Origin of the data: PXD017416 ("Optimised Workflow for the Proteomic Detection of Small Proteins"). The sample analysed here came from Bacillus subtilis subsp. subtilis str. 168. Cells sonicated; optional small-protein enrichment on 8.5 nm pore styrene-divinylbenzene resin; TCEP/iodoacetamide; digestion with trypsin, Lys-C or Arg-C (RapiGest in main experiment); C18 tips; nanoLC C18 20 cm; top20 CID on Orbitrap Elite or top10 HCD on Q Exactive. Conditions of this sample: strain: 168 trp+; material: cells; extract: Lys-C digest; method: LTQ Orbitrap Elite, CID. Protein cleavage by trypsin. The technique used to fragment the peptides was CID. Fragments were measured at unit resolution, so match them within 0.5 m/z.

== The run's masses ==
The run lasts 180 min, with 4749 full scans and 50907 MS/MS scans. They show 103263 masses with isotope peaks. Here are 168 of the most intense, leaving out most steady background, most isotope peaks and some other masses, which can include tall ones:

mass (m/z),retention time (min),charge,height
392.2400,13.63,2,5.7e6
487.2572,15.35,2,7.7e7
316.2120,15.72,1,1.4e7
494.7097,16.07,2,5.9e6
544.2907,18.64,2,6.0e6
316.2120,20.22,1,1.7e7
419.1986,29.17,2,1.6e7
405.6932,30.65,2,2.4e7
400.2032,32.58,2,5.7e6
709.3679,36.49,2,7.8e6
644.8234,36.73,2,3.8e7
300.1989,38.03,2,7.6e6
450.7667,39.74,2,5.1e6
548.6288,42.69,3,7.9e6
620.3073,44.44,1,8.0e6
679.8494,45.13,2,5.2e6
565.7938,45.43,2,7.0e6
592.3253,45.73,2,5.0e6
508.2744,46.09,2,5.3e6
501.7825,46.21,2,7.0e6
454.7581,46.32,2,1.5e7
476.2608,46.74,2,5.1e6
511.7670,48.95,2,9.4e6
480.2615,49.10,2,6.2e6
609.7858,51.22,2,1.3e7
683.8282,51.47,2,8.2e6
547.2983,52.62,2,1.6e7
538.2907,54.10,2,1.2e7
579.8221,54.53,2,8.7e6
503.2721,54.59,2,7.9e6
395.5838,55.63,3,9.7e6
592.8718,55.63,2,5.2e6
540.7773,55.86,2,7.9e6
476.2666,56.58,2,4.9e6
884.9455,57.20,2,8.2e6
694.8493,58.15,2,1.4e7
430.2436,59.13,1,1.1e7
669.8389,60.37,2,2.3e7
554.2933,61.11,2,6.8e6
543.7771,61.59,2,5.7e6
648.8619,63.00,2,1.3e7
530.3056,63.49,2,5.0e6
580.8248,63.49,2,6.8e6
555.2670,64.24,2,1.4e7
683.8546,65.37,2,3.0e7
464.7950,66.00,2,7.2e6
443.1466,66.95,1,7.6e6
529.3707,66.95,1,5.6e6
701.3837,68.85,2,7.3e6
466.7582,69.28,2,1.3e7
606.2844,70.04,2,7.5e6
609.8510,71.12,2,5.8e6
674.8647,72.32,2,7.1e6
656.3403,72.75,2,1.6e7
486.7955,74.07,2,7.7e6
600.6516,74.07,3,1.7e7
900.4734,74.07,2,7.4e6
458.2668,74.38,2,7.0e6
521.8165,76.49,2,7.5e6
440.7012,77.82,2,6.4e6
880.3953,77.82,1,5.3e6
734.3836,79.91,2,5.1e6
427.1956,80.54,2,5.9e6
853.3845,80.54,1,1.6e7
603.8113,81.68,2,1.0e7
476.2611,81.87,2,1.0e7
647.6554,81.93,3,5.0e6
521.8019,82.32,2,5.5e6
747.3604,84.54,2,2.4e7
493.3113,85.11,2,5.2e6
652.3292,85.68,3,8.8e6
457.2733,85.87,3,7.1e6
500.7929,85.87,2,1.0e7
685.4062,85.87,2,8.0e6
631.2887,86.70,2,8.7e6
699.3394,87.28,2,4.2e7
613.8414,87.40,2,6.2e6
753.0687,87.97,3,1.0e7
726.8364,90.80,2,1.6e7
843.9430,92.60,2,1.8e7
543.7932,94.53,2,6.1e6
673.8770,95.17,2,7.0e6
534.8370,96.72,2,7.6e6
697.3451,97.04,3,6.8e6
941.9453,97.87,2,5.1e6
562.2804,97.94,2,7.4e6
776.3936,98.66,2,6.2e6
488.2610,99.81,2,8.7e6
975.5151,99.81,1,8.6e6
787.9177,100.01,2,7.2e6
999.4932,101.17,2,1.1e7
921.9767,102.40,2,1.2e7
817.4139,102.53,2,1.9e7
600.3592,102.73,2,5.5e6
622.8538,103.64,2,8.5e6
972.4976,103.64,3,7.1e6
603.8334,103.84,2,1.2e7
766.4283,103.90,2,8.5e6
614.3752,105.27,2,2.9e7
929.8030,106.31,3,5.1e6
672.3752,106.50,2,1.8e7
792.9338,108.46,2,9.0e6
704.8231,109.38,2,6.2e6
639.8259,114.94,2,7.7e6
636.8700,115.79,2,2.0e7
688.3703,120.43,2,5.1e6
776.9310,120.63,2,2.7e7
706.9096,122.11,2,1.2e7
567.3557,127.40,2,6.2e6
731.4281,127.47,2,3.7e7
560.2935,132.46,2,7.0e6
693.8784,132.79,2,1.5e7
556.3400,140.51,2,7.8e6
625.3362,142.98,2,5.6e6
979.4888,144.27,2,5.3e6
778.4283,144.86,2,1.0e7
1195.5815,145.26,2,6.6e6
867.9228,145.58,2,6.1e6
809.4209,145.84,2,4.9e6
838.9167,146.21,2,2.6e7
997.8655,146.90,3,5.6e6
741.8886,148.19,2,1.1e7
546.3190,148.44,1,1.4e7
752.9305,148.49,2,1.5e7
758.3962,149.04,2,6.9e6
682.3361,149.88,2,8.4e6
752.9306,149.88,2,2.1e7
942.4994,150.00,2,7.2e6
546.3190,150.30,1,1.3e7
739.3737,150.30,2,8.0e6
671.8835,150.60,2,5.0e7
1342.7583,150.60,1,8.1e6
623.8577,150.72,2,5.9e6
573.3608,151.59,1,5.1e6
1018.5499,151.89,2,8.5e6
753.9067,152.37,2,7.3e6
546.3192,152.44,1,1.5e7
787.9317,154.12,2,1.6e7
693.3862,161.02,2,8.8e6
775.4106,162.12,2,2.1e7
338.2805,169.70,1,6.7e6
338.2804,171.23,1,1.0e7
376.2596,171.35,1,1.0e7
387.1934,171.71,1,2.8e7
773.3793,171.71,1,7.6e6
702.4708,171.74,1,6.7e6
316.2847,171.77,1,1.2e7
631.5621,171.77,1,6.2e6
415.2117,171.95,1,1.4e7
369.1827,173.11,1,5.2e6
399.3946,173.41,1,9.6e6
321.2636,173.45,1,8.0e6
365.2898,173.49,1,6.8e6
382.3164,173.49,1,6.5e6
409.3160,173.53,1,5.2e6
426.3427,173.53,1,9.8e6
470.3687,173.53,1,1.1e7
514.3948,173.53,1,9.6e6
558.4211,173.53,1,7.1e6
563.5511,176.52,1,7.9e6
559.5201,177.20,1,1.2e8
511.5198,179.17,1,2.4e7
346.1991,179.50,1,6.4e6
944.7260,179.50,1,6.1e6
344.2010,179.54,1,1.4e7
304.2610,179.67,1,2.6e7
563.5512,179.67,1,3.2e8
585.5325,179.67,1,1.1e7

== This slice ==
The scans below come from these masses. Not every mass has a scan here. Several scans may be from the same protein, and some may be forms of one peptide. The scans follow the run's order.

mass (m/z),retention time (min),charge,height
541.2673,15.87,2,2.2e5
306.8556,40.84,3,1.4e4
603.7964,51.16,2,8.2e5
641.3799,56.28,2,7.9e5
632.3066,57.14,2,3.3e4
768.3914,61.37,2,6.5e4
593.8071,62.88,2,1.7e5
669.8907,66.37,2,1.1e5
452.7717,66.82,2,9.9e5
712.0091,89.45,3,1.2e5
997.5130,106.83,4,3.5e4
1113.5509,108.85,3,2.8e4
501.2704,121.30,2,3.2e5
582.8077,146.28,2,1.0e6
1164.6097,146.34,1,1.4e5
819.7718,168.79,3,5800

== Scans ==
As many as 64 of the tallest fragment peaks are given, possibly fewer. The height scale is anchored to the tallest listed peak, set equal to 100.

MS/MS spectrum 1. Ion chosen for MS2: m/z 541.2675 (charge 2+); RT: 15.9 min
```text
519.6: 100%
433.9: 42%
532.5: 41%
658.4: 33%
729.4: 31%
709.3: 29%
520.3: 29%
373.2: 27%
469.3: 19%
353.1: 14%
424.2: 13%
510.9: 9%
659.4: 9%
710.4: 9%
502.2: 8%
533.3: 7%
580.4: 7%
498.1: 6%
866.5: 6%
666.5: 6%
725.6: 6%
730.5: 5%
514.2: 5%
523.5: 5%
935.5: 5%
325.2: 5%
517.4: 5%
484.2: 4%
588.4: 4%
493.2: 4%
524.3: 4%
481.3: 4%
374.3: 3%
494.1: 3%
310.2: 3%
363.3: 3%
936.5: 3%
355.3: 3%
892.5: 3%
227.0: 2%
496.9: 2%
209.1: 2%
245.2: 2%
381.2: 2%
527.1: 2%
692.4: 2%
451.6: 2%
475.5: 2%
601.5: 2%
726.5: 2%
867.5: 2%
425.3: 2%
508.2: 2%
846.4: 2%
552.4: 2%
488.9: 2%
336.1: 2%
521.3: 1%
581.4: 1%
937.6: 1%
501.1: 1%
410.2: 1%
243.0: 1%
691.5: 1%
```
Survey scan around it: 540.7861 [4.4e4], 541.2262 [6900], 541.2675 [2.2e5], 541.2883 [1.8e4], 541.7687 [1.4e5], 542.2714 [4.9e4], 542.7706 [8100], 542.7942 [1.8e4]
Rank 1: (carb)-TAHAGVEPEK
Confidence in the match: highly likely
What each peak is: 373.2: y3 | 502.2: y4 | 658.4: y6 | 729.4: y7 | 866.5: y8 | 433.9: y8^2 | 469.3: y9^2 | 353.1: b3 | 424.2: b4 | 481.3: b5 | 580.4: b6 | 709.3: b7 | 935.5: b9 | 484.2: y4-18 | 325.2: a3 | 532.5: parent-18^2 | 374.3: y3 M+1 | 425.3: b4 M+1 | 581.4: b6 M+1 | 659.4: y6 M+1 | 710.4: b7 M+1 | 730.5: y7 M+1 | 867.5: y8 M+1 | 936.5: b9 M+1

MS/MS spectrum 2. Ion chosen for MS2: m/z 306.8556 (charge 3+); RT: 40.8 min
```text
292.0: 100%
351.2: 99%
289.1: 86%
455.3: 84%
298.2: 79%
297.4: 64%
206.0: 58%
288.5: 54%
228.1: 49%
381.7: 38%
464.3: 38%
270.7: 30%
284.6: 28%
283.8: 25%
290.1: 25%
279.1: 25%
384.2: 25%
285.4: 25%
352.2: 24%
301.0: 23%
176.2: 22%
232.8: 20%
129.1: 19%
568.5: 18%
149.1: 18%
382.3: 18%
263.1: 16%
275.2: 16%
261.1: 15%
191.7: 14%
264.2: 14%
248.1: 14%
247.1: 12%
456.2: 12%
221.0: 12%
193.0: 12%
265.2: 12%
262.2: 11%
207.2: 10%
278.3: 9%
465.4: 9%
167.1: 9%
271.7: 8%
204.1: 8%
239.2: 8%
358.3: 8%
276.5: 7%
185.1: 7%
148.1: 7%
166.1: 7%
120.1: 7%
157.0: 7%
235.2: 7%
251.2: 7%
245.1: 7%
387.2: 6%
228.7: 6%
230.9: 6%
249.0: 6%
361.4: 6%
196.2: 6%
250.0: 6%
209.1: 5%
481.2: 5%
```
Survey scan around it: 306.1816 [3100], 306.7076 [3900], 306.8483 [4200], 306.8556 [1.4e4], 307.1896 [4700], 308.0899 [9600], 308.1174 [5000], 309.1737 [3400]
Rank 1: (cam)-VRAAIFGK
Confidence in the match: more likely than not
What each peak is: 204.1: y2 | 351.2: y3 | 464.3: y4 | 232.8: y4^2 | 381.7: y7^2 | 157.0: b1 | 384.2: b3 | 455.3: b4 | 228.1: b4^2 | 284.6: b5^2 | 358.3: b6^2 | 129.1: a1 or y1-18 | 301.0: parent-18^3 | 120.1: imm. F | 352.2: y3 M+1 | 456.2: b4 M+1 | 465.4: y4 M+1

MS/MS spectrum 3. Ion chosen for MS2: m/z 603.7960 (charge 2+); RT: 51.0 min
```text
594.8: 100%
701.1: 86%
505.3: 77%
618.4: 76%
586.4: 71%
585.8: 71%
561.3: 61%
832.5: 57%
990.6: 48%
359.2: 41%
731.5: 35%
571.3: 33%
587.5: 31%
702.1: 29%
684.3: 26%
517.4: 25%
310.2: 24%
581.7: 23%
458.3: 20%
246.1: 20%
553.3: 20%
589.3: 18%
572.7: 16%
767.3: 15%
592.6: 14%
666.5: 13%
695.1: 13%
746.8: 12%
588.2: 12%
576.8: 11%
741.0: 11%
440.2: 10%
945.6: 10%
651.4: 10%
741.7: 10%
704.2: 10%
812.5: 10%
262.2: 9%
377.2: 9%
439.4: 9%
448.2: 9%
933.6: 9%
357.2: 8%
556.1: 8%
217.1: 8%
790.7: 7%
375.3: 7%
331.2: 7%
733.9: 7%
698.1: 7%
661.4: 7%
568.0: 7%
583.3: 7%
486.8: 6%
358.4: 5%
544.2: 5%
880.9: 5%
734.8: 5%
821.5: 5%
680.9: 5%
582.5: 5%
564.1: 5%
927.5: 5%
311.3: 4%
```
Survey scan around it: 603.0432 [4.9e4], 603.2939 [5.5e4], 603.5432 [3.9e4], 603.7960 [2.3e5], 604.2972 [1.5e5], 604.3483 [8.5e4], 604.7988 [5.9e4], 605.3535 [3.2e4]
Rank 1: TDGTTILGADDK
Confidence in the match: almost certain
What each peak is: 262.2: y2 | 377.2: y3 | 448.2: y4 | 505.3: y5 | 618.4: y6 | 731.5: y7 | 832.5: y8 | 933.6: y9 | 990.6: y10 | 553.3: y11^2 | 217.1: b2 | 375.3: b4 | 589.3: b6 | 945.6: b10 | 359.2: y3-18 | 486.8: y10-18^2 | 458.3: b5-18 | 571.3: b6-18 | 684.3: b7-18 | 812.5: b9-18 | 927.5: b10-18 | 246.1: a3 | 357.2: b4-18 or y7-18^2 | 594.8: parent-18^2

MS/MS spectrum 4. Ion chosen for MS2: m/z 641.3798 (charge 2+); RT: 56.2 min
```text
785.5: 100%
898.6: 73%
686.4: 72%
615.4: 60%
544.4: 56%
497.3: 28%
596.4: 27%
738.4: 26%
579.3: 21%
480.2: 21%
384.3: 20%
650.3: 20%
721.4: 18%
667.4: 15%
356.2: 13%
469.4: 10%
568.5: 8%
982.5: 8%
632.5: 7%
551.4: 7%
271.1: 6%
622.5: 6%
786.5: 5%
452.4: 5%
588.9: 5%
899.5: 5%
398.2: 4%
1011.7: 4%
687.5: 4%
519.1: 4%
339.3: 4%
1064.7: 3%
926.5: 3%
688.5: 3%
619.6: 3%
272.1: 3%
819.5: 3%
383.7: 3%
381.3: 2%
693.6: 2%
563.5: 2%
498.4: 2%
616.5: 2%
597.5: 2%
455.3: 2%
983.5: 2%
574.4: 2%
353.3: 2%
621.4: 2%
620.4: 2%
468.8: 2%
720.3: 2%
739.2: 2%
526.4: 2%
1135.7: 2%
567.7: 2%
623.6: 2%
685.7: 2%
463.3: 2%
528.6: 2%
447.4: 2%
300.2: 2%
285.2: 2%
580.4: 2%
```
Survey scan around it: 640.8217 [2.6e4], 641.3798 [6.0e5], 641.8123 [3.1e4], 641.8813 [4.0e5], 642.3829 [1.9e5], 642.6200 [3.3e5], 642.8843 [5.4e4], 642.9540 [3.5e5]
Rank 1: VGNIIVAAPTQAK
Confidence in the match: almost certain
What each peak is: 544.4: y5 | 615.4: y6 | 686.4: y7 | 785.5: y8 | 898.6: y9 | 1011.7: y10 | 563.5: y11^2 | 271.1: b3 | 384.3: b4 | 497.3: b5 | 596.4: b6 | 667.4: b7 | 738.4: b8 | 1064.7: b11 | 1135.7: b12 | 480.2: b5-17 | 579.3: b6-17 | 650.3: b7-17 | 721.4: b8-17 | 356.2: a4 | 469.4: a5 | 632.5: parent-18^2 | 498.4: b5 M+1 | 580.4: b6-17 M+1 | 616.5: y6 M+1 | 687.5: y7 M+1 | 786.5: y8 M+1 | 899.5: y9 M+1

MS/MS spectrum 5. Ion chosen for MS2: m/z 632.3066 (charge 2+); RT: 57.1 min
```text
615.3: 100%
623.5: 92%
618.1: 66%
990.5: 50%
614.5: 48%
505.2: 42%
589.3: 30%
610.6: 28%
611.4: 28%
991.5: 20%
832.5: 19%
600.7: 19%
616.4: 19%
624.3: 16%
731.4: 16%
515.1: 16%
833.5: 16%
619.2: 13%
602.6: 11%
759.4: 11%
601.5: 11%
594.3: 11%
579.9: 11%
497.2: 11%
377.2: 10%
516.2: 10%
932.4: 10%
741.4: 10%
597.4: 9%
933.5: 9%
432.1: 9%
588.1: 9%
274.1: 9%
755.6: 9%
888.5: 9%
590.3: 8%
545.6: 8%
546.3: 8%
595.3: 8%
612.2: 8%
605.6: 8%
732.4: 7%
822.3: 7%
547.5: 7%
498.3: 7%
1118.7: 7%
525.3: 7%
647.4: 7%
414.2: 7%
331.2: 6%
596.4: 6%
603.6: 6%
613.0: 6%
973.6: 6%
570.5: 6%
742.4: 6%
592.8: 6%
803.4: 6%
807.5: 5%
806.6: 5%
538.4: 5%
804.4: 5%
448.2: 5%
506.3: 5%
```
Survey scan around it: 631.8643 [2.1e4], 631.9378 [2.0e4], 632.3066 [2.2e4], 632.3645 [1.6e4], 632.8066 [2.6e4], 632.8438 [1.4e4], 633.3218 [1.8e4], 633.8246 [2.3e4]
Compared with scan 3, this peptide measures about 57.02 Da heavier. The peaks in common include that scan's y3, y4, y5, y6, y7, y8, y9 and y10. Shifted by that mass: scan 3's b2 to 274.1, b4 to 432.1.
Rank 1: (cam)-TDGTTILGADDK
Confidence in the match: about even
Other candidates: TD(cam)GTTILGADDK [less likely]
What each peak is, taking the likeliest candidate: 377.2: y3 | 448.2: y4 | 505.2: y5 | 618.1: y6 | 731.4: y7 | 832.5: y8 | 933.5: y9 | 990.5: y10 | 274.1: b2 | 331.2: b3 | 432.1: b4 | 759.4: b7 | 973.6: y10-17 | 414.2: b4-18 | 741.4: b7-18 | 623.5: parent-18^2 | 506.3: y5 M+1 | 619.2: y6 M+1 | 732.4: y7 M+1 | 742.4: b7-18 M+1 | 991.5: y10 M+1

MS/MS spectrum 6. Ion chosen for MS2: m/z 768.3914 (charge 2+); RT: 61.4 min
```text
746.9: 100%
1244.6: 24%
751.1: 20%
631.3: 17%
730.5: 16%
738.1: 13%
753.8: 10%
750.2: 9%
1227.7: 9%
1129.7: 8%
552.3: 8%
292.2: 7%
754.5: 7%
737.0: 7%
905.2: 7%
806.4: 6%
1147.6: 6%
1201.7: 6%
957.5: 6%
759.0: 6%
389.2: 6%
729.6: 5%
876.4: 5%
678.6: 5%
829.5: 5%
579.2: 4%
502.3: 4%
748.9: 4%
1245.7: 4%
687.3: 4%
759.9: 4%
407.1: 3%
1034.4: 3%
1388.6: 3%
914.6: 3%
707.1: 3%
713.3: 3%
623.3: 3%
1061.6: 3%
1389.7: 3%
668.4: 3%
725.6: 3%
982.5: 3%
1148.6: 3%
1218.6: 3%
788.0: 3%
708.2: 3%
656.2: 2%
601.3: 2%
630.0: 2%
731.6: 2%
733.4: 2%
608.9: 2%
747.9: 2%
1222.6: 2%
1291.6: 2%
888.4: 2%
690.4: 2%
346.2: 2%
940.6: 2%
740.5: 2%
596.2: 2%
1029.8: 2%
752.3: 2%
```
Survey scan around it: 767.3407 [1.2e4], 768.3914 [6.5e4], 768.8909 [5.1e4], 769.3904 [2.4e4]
Rank 1: YQDGDQVVEIAK(carb)K
Confidence in the match: highly likely
What each peak is: 502.3: y4 | 631.3: y5 | 730.5: y6 | 829.5: y7 | 957.5: y8 | 1129.7: y10 | 1244.6: y11 | 292.2: b2 | 407.1: b3 | 579.2: b5 | 806.4: b7 | 1034.4: b9 | 1147.6: b10 | 1218.6: b11 | 1389.7: b12 | 940.6: y8-17 | 1227.7: y11-17 | 888.4: b8-17 | 731.6: y6 M+1 | 1148.6: b10 M+1 | 1245.7: y11 M+1

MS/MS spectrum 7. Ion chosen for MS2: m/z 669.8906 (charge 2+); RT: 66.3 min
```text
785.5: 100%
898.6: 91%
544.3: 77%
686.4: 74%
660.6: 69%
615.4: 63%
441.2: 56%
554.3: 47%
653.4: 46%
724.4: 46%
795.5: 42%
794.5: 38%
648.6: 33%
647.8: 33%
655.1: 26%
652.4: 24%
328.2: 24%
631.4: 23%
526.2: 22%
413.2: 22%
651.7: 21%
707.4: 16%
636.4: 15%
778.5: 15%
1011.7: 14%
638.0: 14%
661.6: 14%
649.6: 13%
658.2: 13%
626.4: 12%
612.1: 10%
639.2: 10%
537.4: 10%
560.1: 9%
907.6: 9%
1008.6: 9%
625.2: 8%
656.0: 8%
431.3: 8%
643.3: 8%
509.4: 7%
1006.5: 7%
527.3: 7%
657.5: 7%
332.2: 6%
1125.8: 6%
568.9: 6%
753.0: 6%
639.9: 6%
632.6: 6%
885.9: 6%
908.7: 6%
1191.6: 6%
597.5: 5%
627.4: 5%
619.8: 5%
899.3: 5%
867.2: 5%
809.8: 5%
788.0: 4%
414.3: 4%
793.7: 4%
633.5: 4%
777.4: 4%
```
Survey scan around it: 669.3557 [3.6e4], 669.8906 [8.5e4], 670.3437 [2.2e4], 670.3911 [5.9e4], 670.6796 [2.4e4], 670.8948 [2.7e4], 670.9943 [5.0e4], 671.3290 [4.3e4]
Against scan 4, this peptide measures about 57.02 Da heavier. Recurring here: that scan's y5, y6, y7, y8, y9 and y10. Moved by the same mass: scan 4's b3 to 328.2, b4 to 441.2, b5 to 554.3, b6 to 653.4, b7 to 724.4.
Rank 1: (cam)-VGNIIVAAPTQAK
Confidence in the match: more likely than not
What each peak is: 544.3: y5 | 615.4: y6 | 686.4: y7 | 785.5: y8 | 898.6: y9 | 1011.7: y10 | 1125.8: y11 | 328.2: b3 | 441.2: b4 | 554.3: b5 | 653.4: b6 | 724.4: b7 | 795.5: b8 | 537.4: b5-17 | 636.4: b6-17 | 707.4: b7-17 | 777.4: b8-18 | 778.5: b8-17 | 413.2: a4 | 660.6: parent-18^2

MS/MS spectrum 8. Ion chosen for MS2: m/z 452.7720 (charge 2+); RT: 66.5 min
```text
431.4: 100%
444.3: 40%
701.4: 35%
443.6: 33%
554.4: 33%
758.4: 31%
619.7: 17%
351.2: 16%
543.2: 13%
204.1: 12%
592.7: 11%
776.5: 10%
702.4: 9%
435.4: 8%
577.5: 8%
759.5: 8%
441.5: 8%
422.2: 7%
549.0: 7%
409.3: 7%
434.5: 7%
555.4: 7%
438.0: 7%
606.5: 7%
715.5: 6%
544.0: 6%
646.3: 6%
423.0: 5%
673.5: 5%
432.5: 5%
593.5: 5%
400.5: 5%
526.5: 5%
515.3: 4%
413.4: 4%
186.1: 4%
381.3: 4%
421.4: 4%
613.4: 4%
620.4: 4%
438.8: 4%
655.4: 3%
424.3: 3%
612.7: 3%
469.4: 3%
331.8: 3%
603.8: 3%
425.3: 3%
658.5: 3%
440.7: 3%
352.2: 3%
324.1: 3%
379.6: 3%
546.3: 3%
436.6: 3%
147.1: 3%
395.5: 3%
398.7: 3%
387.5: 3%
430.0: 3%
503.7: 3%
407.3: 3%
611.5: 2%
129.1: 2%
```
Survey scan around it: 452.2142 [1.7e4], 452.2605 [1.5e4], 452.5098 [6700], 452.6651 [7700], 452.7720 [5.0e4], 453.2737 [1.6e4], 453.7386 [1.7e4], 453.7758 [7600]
Rank 1: (carb)-VRAAIFGK
Confidence in the match: highly likely
What each peak is: 147.1: y1 | 204.1: y2 | 351.2: y3 | 606.5: y6 | 554.4: b5 | 701.4: b6 | 758.4: b7 | 129.1: y1-18 | 673.5: a6 | 443.6: parent-18^2 | 555.4: b5 M+1 | 702.4: b6 M+1 | 759.5: b7 M+1

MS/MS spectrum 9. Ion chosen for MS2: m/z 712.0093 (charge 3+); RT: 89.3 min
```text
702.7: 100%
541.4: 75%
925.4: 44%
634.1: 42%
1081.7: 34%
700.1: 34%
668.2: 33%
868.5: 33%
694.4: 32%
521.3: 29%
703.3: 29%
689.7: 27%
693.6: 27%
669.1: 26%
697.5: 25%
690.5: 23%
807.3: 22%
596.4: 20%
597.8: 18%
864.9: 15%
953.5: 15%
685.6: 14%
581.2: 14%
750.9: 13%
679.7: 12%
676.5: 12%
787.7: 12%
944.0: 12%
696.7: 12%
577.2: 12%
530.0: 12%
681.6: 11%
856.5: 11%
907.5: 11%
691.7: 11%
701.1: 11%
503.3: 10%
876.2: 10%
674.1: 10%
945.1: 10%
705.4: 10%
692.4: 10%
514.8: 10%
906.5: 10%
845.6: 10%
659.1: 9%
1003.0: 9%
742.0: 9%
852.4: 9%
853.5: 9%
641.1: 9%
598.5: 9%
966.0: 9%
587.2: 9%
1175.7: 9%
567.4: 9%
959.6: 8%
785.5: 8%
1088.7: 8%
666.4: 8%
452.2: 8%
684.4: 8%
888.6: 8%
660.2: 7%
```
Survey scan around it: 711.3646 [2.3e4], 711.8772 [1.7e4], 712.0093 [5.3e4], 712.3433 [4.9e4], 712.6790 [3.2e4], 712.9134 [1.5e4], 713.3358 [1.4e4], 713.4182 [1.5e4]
Rank 1: ALDRSMITASYGYALDSDGK
Confidence in the match: almost certain
What each peak is: 521.3: y5 | 705.4: y7 | 868.5: y8 | 925.4: y9 | 1088.7: y10 | 888.6: b8 | 959.6: b9 | 750.9: b14^2 | 864.9: b16^2 | 966.0: b18^2 | 634.1: y6 or b12^2

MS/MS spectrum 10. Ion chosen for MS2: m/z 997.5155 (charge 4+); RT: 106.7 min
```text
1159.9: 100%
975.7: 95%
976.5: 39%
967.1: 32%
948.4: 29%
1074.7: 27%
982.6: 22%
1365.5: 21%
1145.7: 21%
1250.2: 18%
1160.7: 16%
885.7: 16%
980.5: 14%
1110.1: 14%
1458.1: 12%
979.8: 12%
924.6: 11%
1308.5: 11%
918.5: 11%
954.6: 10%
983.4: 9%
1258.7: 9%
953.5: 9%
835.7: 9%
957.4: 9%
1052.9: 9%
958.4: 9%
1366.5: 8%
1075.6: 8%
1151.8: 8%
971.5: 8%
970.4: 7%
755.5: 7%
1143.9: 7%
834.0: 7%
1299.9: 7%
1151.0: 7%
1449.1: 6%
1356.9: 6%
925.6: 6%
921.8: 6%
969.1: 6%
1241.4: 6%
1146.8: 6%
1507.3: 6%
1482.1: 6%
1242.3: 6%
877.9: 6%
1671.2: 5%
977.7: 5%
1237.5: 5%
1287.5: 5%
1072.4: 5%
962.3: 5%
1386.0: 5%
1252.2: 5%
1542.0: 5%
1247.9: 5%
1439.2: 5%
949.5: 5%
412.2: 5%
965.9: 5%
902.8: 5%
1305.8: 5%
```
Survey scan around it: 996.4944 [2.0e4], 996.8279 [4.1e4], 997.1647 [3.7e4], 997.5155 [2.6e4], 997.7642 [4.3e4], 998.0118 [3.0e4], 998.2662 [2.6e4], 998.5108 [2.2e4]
Rank 1: no peptide assigned

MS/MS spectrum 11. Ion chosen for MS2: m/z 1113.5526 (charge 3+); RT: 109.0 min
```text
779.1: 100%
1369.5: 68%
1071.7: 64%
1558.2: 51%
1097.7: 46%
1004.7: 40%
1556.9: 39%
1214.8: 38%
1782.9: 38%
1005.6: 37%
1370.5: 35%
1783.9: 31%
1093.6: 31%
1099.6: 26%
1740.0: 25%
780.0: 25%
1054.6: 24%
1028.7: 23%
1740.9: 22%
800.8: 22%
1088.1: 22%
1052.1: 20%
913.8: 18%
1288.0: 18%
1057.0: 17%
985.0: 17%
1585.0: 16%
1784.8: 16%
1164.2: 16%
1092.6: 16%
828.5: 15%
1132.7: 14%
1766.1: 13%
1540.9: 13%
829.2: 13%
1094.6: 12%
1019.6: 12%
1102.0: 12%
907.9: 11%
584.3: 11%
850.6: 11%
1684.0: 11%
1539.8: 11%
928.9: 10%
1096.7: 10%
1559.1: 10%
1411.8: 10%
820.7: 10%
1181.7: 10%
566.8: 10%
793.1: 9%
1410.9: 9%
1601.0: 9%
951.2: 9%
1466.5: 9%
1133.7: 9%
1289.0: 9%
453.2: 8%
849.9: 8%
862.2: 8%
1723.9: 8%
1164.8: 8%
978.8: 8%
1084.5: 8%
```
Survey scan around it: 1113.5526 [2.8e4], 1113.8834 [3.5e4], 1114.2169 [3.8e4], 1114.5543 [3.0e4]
Rank 1: (carb)-QTDTIYFTSHMDTVVPGNGVKPVVENGYVK
Confidence in the match: less likely
What each peak is: 1004.7: y9 | 1132.7: y10 | 1556.9: y15 | 779.1: y15^2 | 828.5: y16^2 | 928.9: y18^2 | 1288.0: y24^2 | 1369.5: y25^2 | 951.2: y26^3 | 985.0: y27^3 | 1057.0: y29^3 | 793.1: b13^2 | 1684.0: b14 | 1782.9: b15 | 1054.6: b19^2 | 978.8: y27-18^3 | 584.3: b5-18 | 1133.7: y10 M+1 | 1783.9: b15 M+1

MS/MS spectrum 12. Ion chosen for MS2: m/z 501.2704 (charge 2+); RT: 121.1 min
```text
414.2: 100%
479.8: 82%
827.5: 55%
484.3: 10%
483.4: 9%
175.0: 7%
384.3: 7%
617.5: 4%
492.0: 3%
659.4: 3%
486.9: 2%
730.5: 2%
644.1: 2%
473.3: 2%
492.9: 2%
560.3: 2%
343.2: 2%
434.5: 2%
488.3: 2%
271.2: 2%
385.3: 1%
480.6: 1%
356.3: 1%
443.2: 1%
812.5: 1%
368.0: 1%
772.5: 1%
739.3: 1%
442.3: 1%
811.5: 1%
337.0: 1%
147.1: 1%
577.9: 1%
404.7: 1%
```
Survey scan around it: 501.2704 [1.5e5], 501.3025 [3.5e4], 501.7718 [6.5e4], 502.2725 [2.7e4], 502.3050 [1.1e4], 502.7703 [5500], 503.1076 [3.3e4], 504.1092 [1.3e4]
Rank 1: (carb)-MPIEELVK
Confidence in the match: highly likely
What each peak is: 617.5: y5 | 730.5: y6 | 827.5: y7 | 414.2: y7^2 | 175.0: b1

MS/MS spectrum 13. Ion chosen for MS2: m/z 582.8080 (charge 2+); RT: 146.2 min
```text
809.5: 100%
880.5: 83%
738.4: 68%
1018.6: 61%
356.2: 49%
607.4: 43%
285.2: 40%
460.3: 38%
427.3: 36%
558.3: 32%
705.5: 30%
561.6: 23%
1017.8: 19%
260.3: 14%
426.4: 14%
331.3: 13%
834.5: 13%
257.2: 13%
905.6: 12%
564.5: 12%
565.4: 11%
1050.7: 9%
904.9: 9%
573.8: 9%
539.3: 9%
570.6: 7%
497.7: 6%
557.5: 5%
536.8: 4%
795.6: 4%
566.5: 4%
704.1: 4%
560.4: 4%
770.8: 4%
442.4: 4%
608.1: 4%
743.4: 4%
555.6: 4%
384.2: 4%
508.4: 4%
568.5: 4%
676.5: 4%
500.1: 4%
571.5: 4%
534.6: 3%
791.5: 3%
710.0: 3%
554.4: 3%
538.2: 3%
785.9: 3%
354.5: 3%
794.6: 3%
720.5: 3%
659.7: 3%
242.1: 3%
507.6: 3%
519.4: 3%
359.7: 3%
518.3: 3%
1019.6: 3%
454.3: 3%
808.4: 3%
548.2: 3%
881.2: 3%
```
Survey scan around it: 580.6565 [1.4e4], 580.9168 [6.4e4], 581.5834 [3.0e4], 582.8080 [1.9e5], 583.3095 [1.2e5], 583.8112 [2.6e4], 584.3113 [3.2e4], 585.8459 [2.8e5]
Rank 1: (carb)-AGLAAMFEAIK
Confidence in the match: highly likely
What each peak is: 260.3: y2 | 331.3: y3 | 460.3: y4 | 607.4: y5 | 738.4: y6 | 809.5: y7 | 880.5: y8 | 1050.7: y10 | 285.2: b3 | 356.2: b4 | 427.3: b5 | 558.3: b6 | 705.5: b7 | 834.5: b8 | 905.6: b9 | 1018.6: b10 | 442.4: y4-18 | 720.5: y6-18 | 791.5: y7-18 | 257.2: a3 | 573.8: parent-18^2 | 1019.6: b10 M+1

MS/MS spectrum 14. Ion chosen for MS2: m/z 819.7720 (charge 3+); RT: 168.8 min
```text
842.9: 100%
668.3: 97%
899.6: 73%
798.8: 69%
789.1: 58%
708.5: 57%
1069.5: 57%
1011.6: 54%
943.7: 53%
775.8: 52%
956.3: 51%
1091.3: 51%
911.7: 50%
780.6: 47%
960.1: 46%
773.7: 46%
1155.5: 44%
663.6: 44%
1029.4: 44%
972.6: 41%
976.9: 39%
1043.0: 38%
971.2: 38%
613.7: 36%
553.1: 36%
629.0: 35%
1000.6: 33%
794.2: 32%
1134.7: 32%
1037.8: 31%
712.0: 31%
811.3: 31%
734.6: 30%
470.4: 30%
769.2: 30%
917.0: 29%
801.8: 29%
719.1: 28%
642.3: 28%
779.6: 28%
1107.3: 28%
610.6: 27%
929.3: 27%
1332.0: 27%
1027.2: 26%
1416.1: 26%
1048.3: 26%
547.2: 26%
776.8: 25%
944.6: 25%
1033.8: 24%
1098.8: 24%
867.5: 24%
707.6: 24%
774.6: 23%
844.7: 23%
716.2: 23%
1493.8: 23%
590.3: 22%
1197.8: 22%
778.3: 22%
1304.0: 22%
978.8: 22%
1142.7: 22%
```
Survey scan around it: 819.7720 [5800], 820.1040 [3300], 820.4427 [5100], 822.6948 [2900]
Rank 1: (carb)-MPIEELVKTAEMVVAIIEEAAK
Confidence in the match: less likely
What each peak is: 547.2: y5 | 773.7: y7 | 844.7: y8 | 943.7: y9 | 1043.0: y10 | 972.6: y18^2 | 1416.1: b12 | 708.5: b12^2 | 899.6: b16^2 | 956.3: b17^2 | 842.9: b15^2 or y16-18^2 | 774.6: y7 M+1 | 944.6: y9 M+1

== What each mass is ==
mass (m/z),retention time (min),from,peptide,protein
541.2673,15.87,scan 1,(carb)-TAHAGVEPEK,yqjE
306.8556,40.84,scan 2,(cam)-VRAAIFGK (uncertain),"yqjE, if the peptide is right"
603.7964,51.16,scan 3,TDGTTILGADDK,yqjE
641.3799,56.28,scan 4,VGNIIVAAPTQAK,yqjE
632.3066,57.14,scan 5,(cam)-TDGTTILGADDK (uncertain),"yqjE, if the peptide is right"
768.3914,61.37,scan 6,YQDGDQVVEIAK(carb)K,yqjE
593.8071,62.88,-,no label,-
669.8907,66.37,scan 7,(cam)-VGNIIVAAPTQAK (uncertain),"yqjE, if the peptide is right"
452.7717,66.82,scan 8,(carb)-VRAAIFGK,yqjE
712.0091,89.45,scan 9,ALDRSMITASYGYALDSDGK,yqjE
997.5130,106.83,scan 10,no label,-
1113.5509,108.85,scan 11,(carb)-QTDTIYFTSHMDTVVPGNGVKPVVENGYVK (only a guess),"yqjE, if the peptide is right"
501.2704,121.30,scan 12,(carb)-MPIEELVK,yqjE
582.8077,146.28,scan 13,(carb)-AGLAAMFEAIK,yqjE
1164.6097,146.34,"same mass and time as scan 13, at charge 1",(carb)-AGLAAMFEAIK,yqjE
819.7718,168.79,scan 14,(carb)-MPIEELVKTAEMVVAIIEEAAK (only a guess),"yqjE, if the peptide is right"

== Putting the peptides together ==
- Scans 1, 3, 4, 6, 8, 9, 12 and 13: 8 peptides of Uncharacterized protein YqjE (yqjE, P54542). These scans cover residues 97-119, 148-198, 291-303 and 350-357 of its 371 residues. Scans 2, 5, 7, 11 and 14 may belong here too.